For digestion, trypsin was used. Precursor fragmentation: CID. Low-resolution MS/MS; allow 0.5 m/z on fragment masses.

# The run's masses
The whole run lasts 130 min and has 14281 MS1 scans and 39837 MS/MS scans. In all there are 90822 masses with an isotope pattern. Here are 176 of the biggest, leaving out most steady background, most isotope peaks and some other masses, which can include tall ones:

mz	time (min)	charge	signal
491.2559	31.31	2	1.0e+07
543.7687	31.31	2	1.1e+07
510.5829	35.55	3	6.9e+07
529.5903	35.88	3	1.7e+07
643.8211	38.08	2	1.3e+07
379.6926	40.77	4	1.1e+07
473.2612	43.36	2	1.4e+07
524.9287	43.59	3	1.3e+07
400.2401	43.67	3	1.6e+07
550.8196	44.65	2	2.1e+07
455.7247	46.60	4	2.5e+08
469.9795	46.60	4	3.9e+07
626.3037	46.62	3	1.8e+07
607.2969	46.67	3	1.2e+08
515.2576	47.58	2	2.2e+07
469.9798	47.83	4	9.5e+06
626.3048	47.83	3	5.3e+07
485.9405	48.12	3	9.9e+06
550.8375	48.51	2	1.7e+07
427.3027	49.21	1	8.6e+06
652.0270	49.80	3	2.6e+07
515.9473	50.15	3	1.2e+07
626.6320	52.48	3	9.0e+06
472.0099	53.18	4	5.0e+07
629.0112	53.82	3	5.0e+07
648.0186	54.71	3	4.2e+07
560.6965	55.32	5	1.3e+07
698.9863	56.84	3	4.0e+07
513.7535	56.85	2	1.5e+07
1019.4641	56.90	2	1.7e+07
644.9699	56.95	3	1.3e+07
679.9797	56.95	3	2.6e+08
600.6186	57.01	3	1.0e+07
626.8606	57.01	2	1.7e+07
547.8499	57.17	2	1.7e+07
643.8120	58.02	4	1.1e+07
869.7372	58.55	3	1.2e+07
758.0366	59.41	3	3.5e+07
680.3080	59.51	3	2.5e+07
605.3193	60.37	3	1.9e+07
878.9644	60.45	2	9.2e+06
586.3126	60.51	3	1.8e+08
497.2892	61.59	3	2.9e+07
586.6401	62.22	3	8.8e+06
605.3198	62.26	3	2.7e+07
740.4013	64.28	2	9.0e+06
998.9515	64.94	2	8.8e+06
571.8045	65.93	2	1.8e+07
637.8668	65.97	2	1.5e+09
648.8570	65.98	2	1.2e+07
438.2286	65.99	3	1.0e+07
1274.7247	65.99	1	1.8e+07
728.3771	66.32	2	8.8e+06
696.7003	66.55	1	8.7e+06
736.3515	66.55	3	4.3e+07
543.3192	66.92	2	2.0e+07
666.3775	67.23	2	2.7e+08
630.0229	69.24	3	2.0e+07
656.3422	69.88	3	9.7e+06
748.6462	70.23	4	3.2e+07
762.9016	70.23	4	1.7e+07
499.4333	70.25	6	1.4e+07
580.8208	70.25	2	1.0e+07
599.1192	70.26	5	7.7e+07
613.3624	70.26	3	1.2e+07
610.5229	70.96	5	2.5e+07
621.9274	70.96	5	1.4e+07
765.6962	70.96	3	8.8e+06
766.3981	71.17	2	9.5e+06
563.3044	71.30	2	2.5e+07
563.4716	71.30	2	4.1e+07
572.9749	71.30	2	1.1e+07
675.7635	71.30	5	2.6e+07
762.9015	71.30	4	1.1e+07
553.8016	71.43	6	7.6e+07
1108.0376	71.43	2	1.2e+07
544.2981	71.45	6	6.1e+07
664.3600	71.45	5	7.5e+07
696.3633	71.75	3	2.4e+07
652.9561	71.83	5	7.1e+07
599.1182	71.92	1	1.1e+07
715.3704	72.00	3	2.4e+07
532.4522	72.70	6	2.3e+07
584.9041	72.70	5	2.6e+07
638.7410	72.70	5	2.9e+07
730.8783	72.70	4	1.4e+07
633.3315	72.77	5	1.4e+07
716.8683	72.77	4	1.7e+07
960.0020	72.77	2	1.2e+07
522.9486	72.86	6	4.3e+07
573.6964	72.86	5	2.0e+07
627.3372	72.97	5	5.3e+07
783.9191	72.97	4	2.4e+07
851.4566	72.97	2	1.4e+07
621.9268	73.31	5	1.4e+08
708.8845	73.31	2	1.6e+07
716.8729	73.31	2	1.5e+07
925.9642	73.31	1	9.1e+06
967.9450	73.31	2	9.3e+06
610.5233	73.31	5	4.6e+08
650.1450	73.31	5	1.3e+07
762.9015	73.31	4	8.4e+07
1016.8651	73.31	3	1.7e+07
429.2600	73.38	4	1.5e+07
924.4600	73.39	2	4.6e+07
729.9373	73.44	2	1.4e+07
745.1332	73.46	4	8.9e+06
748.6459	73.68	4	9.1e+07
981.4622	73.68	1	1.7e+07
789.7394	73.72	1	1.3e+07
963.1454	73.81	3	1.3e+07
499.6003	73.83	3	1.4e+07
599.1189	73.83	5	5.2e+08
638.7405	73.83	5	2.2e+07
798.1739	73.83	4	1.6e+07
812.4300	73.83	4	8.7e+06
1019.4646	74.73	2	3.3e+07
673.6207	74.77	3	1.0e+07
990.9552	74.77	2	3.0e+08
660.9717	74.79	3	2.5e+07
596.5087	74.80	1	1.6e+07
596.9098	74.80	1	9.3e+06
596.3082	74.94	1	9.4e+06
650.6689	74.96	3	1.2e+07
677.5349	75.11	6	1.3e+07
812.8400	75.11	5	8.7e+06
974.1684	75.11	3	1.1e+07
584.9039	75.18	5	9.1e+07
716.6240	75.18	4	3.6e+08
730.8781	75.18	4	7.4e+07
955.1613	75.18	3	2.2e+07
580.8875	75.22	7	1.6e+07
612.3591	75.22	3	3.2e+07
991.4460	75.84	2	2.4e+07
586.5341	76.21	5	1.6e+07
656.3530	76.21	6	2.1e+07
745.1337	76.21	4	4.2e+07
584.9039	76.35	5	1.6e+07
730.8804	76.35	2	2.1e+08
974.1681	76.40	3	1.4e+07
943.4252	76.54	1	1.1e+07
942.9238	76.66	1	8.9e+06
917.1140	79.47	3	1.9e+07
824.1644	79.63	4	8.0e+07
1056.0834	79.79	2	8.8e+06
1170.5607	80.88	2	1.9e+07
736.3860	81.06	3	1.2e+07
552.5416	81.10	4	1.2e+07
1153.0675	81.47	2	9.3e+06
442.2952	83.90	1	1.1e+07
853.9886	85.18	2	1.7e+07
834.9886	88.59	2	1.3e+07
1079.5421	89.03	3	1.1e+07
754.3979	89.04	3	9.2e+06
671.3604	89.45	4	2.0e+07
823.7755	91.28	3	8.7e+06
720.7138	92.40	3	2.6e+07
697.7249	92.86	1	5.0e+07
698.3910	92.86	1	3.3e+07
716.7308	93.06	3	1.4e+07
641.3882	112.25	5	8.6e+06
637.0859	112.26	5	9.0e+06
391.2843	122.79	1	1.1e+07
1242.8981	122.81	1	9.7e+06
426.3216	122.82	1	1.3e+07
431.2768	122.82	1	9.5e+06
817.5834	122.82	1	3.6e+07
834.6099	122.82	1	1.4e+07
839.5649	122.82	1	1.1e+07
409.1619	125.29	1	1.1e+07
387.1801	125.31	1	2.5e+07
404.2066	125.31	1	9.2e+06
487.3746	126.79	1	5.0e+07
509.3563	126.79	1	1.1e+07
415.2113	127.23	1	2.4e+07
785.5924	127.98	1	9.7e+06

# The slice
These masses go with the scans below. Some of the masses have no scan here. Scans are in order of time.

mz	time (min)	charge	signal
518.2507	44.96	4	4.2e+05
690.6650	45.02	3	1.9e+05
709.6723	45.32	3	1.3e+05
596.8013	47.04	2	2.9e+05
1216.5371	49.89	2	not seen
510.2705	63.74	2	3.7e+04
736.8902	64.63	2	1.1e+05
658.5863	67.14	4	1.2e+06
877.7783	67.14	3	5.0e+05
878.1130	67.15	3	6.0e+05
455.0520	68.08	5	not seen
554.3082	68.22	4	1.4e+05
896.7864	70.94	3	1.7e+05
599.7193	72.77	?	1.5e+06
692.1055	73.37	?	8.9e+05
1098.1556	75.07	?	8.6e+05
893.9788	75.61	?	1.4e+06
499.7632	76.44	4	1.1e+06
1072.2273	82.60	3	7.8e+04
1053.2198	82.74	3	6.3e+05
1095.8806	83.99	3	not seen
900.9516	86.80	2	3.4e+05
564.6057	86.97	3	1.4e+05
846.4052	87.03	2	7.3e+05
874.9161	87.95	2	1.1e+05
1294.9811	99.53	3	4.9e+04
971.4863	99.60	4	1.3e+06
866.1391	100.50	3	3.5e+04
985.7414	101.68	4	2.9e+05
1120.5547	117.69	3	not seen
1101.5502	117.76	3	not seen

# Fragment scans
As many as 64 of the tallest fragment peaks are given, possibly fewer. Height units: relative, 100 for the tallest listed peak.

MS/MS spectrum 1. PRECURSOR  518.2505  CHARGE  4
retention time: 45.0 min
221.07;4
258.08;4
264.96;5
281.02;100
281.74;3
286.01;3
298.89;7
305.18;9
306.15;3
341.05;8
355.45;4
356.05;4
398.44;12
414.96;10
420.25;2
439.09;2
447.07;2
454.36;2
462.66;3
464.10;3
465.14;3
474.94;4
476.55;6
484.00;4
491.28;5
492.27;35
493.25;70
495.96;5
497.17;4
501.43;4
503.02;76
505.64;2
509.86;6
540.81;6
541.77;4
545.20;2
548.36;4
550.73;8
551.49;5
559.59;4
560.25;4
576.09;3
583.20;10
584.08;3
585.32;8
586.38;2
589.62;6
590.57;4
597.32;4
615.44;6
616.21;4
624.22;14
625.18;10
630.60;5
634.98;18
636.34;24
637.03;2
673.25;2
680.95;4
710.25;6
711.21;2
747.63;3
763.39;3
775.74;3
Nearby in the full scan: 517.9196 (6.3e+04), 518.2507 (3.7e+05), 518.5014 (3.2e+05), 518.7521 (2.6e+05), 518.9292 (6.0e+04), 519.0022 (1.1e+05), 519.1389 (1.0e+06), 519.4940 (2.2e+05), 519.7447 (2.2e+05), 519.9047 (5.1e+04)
Plausible peptides:
#1 YC(cam)RDDIEQVKELTDTGK: 99%
Fragment matches:
- y_11²⁺, 624.22
- y_15³⁺, 583.20
- y_3, 305.18
- y_10-H2O²⁺, 550.73
- b_5, 710.25
- y_7, 763.39
- b_5+i, 711.21
- y_4, 420.25

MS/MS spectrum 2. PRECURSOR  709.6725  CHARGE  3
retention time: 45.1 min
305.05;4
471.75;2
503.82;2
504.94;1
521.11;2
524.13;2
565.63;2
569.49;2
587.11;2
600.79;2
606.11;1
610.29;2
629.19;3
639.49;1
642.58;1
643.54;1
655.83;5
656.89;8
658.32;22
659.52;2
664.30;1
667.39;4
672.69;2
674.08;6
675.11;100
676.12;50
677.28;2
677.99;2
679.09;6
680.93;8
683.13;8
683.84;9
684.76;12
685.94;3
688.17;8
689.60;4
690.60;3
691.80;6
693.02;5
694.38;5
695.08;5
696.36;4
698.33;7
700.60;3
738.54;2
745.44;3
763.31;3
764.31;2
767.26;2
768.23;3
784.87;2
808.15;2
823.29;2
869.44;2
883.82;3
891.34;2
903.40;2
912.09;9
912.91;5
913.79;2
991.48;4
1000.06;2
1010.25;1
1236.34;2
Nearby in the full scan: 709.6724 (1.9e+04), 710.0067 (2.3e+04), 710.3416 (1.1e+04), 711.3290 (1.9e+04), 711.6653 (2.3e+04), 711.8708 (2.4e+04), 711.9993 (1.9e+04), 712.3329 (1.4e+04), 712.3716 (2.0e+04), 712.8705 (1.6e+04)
Plausible peptides:
#1 (cam)-YC(cam)RDDIEQVKELTDTGK: 30%
#2 YC(cam)RD(cam)DIEQVKELTDTGK: 5%
#3 something else: 65%
The doubt is over which residue is modified.
Fragment matches for the first candidate:
- b_14²⁺, 912.09
- b_10²⁺, 683.13
- y_12²⁺, 680.93
- y_3, 305.05
- y_7, 763.31
- y_7-H2O, 745.44
- y_8, 891.34
- y_7+i, 764.31

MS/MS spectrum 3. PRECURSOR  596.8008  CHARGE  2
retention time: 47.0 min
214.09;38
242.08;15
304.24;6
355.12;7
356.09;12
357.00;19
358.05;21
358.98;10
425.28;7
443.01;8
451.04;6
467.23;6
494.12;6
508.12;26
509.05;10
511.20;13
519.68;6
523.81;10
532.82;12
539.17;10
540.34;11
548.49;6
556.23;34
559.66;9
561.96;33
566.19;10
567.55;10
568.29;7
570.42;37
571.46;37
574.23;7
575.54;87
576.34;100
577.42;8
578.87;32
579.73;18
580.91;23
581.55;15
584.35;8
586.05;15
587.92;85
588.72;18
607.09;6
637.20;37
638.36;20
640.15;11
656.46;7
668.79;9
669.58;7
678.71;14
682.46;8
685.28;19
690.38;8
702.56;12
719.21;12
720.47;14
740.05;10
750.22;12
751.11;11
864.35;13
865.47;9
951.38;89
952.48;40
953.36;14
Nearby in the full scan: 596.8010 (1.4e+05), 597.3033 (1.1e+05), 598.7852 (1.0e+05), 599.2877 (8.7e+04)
Plausible peptides:
#1 (cam)-ALSNIEGFER: 75%
#2 something else: 25%
Fragment matches:
- y_8, 951.38
- prec-H2O²⁺, 587.92
- y_8+i, 952.48
- a_2, 214.09
- y_5, 637.20
- b_5, 556.23
- y_4, 508.12
- y_5+i, 638.36
- b_6, 685.28
- b_2, 242.08
- y_7, 864.35
- y_9²⁺, 532.82
- y_6, 750.22
- y_4+i, 509.05
- b_5-NH3, 539.17
- y_7+i, 865.47
- b_4, 443.01
- b_4-H2O, 425.28
- y_3, 451.04
- y_2, 304.24
- y_8-H2O²⁺, 467.23

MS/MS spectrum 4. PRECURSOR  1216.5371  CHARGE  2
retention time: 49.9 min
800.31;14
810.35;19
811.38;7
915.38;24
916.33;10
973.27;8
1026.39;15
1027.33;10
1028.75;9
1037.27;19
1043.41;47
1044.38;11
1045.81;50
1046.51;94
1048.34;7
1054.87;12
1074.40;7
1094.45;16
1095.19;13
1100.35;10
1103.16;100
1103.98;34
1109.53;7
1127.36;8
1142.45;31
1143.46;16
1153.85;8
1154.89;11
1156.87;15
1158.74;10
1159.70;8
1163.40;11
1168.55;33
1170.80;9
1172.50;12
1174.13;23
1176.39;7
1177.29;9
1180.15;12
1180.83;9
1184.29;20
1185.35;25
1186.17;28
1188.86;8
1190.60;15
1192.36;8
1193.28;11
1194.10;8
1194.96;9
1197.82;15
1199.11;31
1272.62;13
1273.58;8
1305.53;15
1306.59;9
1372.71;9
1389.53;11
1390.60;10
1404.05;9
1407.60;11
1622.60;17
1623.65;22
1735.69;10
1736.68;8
Plausible peptides:
#1 (cam)-VANPSGNLTDTYVQDC(cam)GDGTYK: 35%
#2 something else: 65%
Fragment matches:
- y_20²⁺, 1103.16
- y_19²⁺, 1045.81
- y_9, 1043.41
- y_10, 1142.45
- y_8, 915.38
- b_8, 810.35
- y_14, 1622.60
- y_10+i, 1143.46
- y_11, 1305.53
- b_10 or y_9-NH3, 1026.39
- y_7, 800.31
- b_12-H2O, 1272.62
- y_12-NH3 or b_13, 1389.53
- y_9+i, 1044.38
- y_15, 1735.69
- y_8+i, 916.33
- y_11+i, 1306.59
- b_13-NH3, 1372.71
- y_15+i, 1736.68
- b_11-H2O, 1109.53
- b_8+i, 811.38

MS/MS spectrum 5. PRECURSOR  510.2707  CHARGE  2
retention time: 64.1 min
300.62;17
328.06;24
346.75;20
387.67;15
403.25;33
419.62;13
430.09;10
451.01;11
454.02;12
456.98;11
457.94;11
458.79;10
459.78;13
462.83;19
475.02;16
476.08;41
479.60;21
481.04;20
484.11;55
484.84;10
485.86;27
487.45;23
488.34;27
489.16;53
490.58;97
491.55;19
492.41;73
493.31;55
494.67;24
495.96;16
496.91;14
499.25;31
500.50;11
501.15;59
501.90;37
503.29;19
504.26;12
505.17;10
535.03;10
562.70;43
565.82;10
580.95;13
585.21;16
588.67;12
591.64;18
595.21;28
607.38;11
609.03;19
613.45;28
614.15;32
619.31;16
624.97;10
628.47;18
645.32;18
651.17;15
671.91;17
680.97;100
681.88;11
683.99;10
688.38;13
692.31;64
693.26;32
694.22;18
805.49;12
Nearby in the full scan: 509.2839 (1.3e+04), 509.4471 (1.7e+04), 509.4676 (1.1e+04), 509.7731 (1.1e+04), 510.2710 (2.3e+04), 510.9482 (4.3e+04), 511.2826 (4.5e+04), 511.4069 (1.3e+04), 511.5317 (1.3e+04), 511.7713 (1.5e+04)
Plausible peptides:
#1 VDLPC(cam)FLR: 90%
Fragment matches:
- y_5, 692.31
- prec-H2O²⁺, 501.15
- y_6²⁺, 403.25
- y_5+i, 693.26
- y_4, 595.21
- b_3, 328.06
- b_5, 585.21
- y_6, 805.49

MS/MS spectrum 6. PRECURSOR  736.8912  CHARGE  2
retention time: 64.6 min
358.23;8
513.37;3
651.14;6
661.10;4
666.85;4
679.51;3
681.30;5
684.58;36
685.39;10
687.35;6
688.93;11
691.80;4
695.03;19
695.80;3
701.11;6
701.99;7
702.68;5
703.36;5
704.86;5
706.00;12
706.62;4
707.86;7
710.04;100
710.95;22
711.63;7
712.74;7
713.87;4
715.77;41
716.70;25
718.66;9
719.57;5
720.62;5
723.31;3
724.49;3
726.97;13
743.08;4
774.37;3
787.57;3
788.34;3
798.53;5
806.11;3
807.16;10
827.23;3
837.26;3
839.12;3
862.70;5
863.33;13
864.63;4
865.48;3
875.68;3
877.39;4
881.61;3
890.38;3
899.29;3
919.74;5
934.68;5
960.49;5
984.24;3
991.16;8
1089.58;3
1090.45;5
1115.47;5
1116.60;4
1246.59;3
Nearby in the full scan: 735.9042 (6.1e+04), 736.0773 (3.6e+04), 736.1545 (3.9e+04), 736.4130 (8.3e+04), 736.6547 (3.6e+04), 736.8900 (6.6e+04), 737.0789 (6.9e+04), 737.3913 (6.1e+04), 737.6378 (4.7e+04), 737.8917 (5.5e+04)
Plausible peptides:
#1 (cam)-LGGVEFNIDLPNK: 30%
#2 something else: 70%
Fragment matches:
- y_3, 358.23
- b_10, 1115.47
- y_6-H2O, 681.30
- y_8, 960.49
- b_10+i, 1116.60
- b_5, 513.37
- b_7, 774.37
- y_9, 1089.58

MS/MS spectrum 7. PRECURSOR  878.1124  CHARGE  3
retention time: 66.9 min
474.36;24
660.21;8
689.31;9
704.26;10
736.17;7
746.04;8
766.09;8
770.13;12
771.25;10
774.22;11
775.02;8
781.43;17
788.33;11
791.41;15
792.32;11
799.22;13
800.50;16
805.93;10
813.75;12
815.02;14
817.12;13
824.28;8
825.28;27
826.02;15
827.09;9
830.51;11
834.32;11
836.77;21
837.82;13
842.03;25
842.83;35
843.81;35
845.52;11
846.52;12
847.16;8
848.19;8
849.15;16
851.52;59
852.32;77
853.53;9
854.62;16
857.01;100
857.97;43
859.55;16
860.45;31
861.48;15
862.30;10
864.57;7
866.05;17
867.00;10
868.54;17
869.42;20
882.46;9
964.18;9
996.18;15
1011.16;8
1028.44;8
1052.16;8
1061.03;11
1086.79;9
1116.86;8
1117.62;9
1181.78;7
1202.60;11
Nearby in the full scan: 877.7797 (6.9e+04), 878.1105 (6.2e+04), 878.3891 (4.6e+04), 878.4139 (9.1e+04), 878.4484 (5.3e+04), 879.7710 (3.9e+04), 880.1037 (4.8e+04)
Plausible peptides:
#1 IRELETQISELQEDLESERASR via the M+1 peak: 70%
#2 something else: 30%
Fragment matches:
- b_7-H2O, 852.32
- b_14²⁺, 842.83
- y_14²⁺, 825.28
- y_8²⁺, 474.36
- y_13²⁺, 781.43
- y_17²⁺, 996.18
- y_7, 834.32
- b_16²⁺, 964.18
- y_11²⁺, 660.21

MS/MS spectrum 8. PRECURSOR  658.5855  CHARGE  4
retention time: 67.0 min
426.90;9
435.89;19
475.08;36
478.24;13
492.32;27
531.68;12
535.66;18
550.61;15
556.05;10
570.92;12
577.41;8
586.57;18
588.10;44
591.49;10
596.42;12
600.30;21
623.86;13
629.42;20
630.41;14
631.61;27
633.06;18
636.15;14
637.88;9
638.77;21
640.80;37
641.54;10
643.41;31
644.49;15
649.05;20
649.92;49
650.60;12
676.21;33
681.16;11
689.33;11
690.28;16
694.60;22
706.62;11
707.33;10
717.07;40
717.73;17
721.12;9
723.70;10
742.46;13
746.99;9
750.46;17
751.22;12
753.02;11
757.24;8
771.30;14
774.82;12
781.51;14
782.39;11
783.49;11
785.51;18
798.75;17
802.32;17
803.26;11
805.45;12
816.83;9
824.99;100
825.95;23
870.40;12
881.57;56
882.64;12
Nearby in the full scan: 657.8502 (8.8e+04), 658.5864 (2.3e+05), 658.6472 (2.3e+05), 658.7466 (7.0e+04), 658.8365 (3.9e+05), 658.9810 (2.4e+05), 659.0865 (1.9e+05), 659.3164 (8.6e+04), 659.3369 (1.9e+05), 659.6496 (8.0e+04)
Plausible peptides:
#1 IRELETQISELQEDLESERASR: 90%
Fragment matches:
- y_14²⁺, 824.99
- y_15²⁺, 881.57
- y_15³⁺, 588.10
- y_12²⁺, 717.07
- b_13²⁺, 785.51
- y_13²⁺, 781.51
- b_6, 742.46
- b_7, 870.40
- b_12²⁺, 721.12

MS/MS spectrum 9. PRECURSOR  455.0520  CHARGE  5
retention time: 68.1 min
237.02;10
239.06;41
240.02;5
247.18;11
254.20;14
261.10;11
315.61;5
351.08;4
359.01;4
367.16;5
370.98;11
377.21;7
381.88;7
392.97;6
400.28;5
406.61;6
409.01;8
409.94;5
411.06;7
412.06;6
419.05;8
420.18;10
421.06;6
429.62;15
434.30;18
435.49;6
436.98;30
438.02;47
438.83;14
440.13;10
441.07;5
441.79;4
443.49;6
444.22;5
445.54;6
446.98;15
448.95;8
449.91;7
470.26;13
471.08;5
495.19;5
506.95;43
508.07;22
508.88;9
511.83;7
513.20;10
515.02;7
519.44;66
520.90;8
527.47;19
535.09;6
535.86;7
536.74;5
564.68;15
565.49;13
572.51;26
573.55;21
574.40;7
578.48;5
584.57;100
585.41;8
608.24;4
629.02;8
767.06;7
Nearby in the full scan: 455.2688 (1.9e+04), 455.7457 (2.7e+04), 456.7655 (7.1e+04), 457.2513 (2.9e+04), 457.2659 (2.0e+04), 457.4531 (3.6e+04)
Plausible peptides:
#1 VHNVAFAFELMLDGGLKK(cam)PK: 40%
#2 VHNVAFAFELMLDGGLK(cam)KPK: 10%
#3 VHNVAFAFELMLD(cam)GGLKKPK: 5%
#4 something else: 45%
The doubt is over which residue is modified.
Fragment matches for the first candidate:
- y_15³⁺, 584.57
- y_9²⁺, 506.95
- y_10²⁺, 572.51
- b_10²⁺, 564.68
- b_5²⁺, 261.10
- b_2, 237.02
- y_11²⁺, 629.02
- y_13²⁺, 767.06
- b_3, 351.08

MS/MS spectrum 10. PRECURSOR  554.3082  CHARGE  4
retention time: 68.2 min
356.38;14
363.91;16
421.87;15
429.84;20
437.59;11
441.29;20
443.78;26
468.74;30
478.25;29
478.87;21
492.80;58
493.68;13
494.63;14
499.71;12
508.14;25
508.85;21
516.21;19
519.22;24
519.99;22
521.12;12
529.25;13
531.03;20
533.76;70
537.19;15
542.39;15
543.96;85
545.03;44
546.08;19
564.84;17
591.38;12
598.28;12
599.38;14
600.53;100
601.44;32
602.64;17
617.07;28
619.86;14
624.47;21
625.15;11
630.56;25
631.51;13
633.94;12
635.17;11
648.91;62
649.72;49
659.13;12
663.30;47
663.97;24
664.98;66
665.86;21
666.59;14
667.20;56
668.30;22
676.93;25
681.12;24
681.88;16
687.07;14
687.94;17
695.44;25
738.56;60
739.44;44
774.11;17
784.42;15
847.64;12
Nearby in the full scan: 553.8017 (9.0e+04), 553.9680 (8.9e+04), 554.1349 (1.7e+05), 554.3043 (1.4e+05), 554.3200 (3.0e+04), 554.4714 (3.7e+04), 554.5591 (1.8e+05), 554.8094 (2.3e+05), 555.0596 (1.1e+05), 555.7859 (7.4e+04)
Plausible peptides:
#1 VHNVAFAFELMLDGGLKKPK: 90%
Fragment matches:
- y_11²⁺, 600.53
- y_10²⁺, 543.96
- y_12²⁺, 664.98
- y_13²⁺, 738.56
- y_13³⁺, 492.80
- b_8²⁺ or y_12³⁺, 443.78
- b_11²⁺, 630.56
- y_14²⁺, 774.11
- b_10²⁺, 564.84
- b_12²⁺, 687.07
- y_15²⁺, 847.64

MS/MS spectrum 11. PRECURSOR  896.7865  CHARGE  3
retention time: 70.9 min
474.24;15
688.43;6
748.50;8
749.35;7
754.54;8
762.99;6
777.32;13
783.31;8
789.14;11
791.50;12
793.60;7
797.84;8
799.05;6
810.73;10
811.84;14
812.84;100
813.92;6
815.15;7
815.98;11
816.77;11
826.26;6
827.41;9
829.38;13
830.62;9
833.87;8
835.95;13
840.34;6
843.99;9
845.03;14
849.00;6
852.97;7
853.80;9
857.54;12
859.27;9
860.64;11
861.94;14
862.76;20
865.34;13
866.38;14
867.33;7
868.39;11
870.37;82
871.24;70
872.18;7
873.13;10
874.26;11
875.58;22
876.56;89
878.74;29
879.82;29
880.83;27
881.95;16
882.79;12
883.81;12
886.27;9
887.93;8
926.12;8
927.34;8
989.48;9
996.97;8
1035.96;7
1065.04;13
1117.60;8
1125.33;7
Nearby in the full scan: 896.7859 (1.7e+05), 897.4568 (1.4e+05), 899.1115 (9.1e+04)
Plausible peptides: unidentified

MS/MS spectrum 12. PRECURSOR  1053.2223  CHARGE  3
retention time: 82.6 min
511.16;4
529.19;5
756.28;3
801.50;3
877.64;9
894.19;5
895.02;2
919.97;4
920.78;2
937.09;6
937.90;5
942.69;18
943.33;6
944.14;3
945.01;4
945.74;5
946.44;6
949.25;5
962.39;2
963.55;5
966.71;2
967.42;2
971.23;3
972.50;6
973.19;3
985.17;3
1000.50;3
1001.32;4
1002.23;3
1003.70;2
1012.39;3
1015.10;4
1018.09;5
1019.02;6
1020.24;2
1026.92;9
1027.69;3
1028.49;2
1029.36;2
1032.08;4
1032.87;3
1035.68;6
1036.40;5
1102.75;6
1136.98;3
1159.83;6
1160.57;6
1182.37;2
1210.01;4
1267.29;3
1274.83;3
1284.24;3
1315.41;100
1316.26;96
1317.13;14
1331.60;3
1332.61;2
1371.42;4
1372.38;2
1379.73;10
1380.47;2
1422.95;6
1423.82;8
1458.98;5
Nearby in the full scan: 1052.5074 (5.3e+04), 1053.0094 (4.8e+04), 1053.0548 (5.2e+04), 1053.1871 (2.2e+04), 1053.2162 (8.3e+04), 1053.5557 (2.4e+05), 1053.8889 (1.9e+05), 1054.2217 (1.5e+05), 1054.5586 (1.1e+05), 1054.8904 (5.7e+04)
Plausible peptides:
#1 ELASQPDVDGFLVGGASLKPEFVDIINAKQ: 90%
Fragment matches:
- y_25²⁺, 1315.41
- b_19²⁺ or y_27-H2O³⁺, 942.69
- y_26²⁺, 1379.73
- y_27²⁺, 1422.95
- y_17²⁺, 894.19
- b_5, 529.19
- b_10, 1012.39

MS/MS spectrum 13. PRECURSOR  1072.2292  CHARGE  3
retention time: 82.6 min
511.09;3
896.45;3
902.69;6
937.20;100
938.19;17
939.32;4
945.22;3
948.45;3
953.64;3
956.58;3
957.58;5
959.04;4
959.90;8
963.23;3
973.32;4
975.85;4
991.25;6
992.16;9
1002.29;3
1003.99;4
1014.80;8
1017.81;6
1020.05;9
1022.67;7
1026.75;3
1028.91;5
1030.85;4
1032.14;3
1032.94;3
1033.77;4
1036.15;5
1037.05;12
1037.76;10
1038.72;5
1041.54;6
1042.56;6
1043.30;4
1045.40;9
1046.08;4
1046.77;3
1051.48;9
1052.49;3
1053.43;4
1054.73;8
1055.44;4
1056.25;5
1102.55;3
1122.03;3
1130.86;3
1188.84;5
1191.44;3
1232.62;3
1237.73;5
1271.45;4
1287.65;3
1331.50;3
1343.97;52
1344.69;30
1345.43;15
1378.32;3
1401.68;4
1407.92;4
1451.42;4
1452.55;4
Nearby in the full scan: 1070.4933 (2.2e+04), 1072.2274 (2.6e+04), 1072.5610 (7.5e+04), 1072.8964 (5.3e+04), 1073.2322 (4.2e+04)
Plausible peptides:
#1 ELASQPDVDGFLVGGASLKPEFVD(cam)IINAKQ: 25%
#2 ELASQPDVDGFLVGGASLKPEFVDIINAK(cam)Q: 5%
#3 something else: 70%
The doubt is over which residue is modified.
Fragment matches for the first candidate:
- y_25²⁺, 1343.97
- y_19-NH3²⁺ or y_19-H2O²⁺, 1020.05
- y_23²⁺, 1237.73
- b_21²⁺, 1056.25
- y_8, 957.58
- y_27²⁺, 1451.42
- y_26²⁺, 1407.92
- y_21²⁺, 1130.86
- b_26²⁺, 1378.32

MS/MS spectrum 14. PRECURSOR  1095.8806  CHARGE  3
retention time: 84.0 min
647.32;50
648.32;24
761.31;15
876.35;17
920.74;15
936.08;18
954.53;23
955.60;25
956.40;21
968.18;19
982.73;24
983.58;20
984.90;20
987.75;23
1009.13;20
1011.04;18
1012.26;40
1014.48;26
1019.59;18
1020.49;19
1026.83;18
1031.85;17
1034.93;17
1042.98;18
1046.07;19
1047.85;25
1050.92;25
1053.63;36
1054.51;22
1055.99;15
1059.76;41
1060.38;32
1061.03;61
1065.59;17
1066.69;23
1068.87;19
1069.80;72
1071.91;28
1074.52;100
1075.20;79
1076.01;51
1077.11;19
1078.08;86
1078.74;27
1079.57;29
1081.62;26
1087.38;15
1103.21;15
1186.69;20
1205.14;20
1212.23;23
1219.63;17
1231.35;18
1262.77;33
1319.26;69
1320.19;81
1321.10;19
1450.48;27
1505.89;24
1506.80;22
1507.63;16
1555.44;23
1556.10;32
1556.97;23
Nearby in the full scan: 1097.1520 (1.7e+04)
Plausible peptides: none found

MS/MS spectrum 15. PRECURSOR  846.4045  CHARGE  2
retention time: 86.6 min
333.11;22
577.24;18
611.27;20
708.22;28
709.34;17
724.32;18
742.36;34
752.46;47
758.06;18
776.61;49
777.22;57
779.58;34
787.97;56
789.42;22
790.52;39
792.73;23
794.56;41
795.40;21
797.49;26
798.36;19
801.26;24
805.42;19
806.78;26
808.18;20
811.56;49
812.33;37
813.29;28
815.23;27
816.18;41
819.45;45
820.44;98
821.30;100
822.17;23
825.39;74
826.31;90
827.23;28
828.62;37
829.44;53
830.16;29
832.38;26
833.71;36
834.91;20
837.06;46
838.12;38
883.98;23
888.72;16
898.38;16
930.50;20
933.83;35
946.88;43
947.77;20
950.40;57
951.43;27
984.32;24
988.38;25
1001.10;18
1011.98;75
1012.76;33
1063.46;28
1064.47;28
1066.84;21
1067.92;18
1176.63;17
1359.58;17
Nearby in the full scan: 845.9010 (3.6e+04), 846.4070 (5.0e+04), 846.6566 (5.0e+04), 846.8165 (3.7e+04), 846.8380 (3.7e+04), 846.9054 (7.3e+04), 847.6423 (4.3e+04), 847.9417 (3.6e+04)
Plausible peptides:
#1 MGPTELLIEMEDWK: 99%
Fragment matches:
- y_7, 950.40
- y_12²⁺, 752.46
- b_7, 742.36
- y_8, 1063.46
- y_5, 708.22
- y_7+i, 951.43
- b_9, 984.32
- y_2, 333.11
- b_6-H2O, 611.27
- b_7-H2O, 724.32
- y_4, 577.24
- b_12, 1359.58
- y_9, 1176.63

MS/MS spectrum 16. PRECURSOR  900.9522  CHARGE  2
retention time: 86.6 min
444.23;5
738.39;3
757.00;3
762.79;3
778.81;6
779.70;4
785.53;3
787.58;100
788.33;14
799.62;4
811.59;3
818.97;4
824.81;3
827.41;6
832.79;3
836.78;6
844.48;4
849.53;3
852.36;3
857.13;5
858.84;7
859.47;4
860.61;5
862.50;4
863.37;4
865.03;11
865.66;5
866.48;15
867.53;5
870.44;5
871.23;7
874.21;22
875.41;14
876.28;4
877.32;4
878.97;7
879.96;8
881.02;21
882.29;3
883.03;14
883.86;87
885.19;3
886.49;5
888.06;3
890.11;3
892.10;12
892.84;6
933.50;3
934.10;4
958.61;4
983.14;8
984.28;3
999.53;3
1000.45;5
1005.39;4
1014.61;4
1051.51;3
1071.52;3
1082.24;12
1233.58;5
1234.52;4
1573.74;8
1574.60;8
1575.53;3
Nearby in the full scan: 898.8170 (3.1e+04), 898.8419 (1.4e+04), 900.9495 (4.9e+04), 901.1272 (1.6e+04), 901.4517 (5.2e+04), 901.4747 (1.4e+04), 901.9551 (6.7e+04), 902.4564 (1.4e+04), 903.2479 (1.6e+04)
Plausible peptides:
#1 QVPNESFFNFFSPLK: 65%
#2 something else: 35%
Fragment matches:
- y_13²⁺, 787.58
- prec-H2O²⁺, 892.10
- y_13, 1573.74
- y_13+i, 1574.60
- y_10, 1233.58
- y_4, 444.23
- y_10+i, 1234.52
- y_7, 852.36
- y_8, 999.53
- y_6, 738.39

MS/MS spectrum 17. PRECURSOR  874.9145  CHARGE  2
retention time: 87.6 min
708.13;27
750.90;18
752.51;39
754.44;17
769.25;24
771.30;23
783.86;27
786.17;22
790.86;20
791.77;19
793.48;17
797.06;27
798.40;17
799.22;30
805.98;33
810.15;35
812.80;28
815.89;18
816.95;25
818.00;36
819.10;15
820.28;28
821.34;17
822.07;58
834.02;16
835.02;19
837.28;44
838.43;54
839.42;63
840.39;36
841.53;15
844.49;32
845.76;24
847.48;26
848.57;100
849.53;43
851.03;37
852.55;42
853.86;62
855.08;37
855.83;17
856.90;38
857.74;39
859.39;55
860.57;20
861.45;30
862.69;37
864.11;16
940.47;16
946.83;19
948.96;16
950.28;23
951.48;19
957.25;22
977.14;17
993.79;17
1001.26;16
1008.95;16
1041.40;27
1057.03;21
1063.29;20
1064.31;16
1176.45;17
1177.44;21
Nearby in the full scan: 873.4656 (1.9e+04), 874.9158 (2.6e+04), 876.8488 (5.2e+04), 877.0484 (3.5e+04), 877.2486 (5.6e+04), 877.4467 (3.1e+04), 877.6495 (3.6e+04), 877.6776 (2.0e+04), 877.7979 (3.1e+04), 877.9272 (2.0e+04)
Plausible peptides:
#1 (cam)-MGPTELLIEMEDWK: 25%
#2 M(cam)GPTELLIEMEDWK: 15%
#3 something else: 60%
The doubt is over which residue is modified.
Fragment matches for the first candidate:
- y_6, 837.28
- y_12²⁺, 752.51
- b_7, 799.22
- y_5, 708.13
- b_9, 1041.40
- y_7, 950.28
- y_8, 1063.29
- y_9, 1176.45
- y_8+i, 1064.31

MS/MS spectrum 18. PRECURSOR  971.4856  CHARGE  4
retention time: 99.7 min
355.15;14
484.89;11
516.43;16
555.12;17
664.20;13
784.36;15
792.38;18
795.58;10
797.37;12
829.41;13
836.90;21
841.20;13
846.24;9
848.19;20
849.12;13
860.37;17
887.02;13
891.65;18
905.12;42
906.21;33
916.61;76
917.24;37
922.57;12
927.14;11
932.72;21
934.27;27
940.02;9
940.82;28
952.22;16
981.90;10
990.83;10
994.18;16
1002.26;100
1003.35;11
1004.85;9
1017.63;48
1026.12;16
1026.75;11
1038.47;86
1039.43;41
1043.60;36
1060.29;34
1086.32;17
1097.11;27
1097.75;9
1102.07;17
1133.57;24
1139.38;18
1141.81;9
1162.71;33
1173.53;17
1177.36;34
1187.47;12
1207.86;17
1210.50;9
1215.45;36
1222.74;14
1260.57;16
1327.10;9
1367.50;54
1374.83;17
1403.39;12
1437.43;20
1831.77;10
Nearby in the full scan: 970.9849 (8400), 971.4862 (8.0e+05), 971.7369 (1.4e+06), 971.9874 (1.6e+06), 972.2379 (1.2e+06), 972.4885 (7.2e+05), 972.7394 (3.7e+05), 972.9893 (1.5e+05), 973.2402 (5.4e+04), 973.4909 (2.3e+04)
Plausible peptides:
#1 IQLLEEELDRAQEQLATALQNLEEAEKAADESER: 90%
Fragment matches:
- y_18²⁺, 1002.26
- y_19²⁺, 1038.47
- y_16²⁺, 916.61
- b_18-H2O²⁺, 1017.63
- b_15²⁺, 905.12
- b_28³⁺, 1060.29
- y_31³⁺, 1177.36
- b_16²⁺, 940.82
- y_25³⁺, 934.27
- y_30³⁺, 1139.38
- b_22²⁺, 1260.57
- y_17²⁺, 952.22
- b_13²⁺, 784.36
- b_3, 355.15
- b_8²⁺, 484.89
- b_18²⁺, 1026.75
- y_16, 1831.77
- b_17²⁺, 990.83

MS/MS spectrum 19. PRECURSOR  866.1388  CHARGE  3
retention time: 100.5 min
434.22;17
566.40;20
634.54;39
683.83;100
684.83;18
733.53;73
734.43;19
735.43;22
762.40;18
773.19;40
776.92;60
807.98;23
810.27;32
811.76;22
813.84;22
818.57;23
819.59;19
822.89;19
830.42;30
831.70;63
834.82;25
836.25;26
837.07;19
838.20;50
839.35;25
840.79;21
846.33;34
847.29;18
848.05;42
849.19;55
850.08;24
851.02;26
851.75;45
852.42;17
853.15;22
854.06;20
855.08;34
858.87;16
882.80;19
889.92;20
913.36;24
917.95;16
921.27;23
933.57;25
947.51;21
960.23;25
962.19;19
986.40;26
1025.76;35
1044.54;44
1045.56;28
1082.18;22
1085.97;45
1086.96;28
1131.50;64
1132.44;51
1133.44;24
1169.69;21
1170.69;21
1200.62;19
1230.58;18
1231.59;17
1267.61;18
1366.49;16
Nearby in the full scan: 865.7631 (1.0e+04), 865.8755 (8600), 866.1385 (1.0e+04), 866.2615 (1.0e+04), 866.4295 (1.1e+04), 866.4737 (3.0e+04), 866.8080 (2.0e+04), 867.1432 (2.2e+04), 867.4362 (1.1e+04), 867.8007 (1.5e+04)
Plausible peptides:
#1 AGAAPNPIFDIEAVVSPTSVLLTWK: 90%
Fragment matches:
- b_14²⁺, 683.83
- b_15²⁺, 733.53
- y_10, 1131.50
- b_16²⁺, 776.92
- y_10+i, 1132.44
- y_9, 1044.54
- b_13²⁺, 634.54
- b_21²⁺, 1025.76
- y_7, 846.33
- y_9+i, 1045.56
- b_22²⁺, 1082.18
- y_8, 947.51
- y_10²⁺, 566.40
- b_13, 1267.61
- y_11, 1230.58
- y_7+i, 847.29
- y_11+i, 1231.59
- y_3, 434.22
- b_14, 1366.49

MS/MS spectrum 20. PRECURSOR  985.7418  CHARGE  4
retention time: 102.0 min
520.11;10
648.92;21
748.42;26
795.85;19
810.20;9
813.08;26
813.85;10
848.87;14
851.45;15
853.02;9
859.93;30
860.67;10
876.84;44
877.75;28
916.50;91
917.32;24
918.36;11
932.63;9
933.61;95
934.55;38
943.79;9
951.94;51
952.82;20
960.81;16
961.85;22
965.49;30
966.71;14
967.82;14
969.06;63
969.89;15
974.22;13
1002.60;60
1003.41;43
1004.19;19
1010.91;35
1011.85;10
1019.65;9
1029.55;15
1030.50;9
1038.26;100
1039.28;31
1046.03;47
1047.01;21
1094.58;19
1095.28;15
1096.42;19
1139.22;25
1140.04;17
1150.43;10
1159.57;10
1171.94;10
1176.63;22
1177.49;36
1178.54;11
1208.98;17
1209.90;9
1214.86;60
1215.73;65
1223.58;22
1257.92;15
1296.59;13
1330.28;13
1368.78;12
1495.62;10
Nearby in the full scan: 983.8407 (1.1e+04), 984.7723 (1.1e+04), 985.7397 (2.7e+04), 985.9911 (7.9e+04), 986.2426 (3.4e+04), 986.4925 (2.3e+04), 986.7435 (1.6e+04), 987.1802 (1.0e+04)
Plausible peptides: no confident match

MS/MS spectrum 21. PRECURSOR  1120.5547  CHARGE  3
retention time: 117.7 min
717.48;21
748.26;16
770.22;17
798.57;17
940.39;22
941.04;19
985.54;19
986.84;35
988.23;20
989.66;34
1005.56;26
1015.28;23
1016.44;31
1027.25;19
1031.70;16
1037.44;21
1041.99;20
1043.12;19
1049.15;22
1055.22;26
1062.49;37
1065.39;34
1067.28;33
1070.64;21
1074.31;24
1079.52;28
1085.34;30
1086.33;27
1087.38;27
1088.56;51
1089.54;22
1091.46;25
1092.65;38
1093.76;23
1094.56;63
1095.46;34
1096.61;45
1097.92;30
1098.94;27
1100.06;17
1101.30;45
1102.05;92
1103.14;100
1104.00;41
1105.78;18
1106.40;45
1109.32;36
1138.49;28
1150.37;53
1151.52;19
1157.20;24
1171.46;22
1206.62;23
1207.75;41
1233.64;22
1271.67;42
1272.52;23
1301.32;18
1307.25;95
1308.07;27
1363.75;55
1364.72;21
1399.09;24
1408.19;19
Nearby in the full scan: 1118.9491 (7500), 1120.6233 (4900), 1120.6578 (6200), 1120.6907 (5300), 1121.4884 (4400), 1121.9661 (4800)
Plausible peptides:
#1 TAFDEAIAELDTLSEESYKDSTLIM(cam)QLLR: 25%
#2 something else: 75%
Fragment matches:
- y_19²⁺, 1150.37
- y_18²⁺, 1092.65
- y_24²⁺, 1399.09
- y_20²⁺, 1206.62
- y_5, 717.48
- y_17²⁺, 1041.99
- y_16²⁺, 985.54
- b_7, 748.26

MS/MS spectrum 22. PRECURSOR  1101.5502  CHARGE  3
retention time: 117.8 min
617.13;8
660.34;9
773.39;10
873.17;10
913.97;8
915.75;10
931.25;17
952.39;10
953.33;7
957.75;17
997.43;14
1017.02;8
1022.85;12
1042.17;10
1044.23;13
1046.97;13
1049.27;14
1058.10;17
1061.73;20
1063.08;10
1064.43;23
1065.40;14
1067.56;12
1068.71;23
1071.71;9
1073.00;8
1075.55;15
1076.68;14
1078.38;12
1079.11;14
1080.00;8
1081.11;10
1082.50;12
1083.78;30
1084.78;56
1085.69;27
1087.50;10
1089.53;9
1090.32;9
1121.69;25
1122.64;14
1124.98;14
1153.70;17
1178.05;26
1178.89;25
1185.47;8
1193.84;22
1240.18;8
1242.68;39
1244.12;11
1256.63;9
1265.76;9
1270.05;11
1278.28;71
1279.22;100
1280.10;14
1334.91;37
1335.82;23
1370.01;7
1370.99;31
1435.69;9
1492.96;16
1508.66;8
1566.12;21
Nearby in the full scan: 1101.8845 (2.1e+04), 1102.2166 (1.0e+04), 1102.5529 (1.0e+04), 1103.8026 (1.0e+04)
Plausible peptides:
#1 TAFDEAIAELDTLSEESYKDSTLIMQLLR: 90%
Fragment matches:
- y_22²⁺, 1278.28
- y_21²⁺, 1242.68
- y_23²⁺, 1334.91
- y_20²⁺, 1178.05
- y_19²⁺, 1121.69
- y_18²⁺, 1064.43
- y_27²⁺, 1566.12
- y_6, 773.39
- y_5, 660.34
- b_23²⁺, 1265.76
- y_15²⁺ or y_24³⁺, 913.97
- y_24²⁺, 1370.01

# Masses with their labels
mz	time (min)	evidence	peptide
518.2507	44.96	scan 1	YC(cam)RDDIEQVKELTDTGK
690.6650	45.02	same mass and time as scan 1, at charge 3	YC(cam)RDDIEQVKELTDTGK
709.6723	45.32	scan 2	(cam)-YC(cam)RDDIEQVKELTDTGK (only a guess)
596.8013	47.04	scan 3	(cam)-ALSNIEGFER (uncertain)
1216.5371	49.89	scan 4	(cam)-VANPSGNLTDTYVQDC(cam)GDGTYK (only a guess)
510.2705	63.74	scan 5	VDLPC(cam)FLR
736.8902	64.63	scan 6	(cam)-LGGVEFNIDLPNK (only a guess)
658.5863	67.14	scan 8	IRELETQISELQEDLESERASR
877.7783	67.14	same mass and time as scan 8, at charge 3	IRELETQISELQEDLESERASR
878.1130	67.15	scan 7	IRELETQISELQEDLESERASR via the M+1 peak (uncertain)
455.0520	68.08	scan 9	VHNVAFAFELMLDGGLKK(cam)PK (only a guess)
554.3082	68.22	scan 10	VHNVAFAFELMLDGGLKKPK
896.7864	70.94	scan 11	not assigned
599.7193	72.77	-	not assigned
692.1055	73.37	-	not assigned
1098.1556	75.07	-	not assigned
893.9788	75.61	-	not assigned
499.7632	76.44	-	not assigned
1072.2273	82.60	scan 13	ELASQPDVDGFLVGGASLKPEFVD(cam)IINAKQ (only a guess)
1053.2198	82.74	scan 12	ELASQPDVDGFLVGGASLKPEFVDIINAKQ
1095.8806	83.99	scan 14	not assigned
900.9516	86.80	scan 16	QVPNESFFNFFSPLK (uncertain)
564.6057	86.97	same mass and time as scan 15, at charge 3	MGPTELLIEMEDWK
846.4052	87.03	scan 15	MGPTELLIEMEDWK
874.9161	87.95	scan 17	(cam)-MGPTELLIEMEDWK (only a guess)
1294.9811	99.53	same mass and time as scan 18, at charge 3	IQLLEEELDRAQEQLATALQNLEEAEKAADESER
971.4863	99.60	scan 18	IQLLEEELDRAQEQLATALQNLEEAEKAADESER
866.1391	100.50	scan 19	AGAAPNPIFDIEAVVSPTSVLLTWK
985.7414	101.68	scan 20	not assigned
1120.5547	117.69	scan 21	TAFDEAIAELDTLSEESYKDSTLIM(cam)QLLR (only a guess)
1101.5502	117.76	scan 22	TAFDEAIAELDTLSEESYKDSTLIMQLLR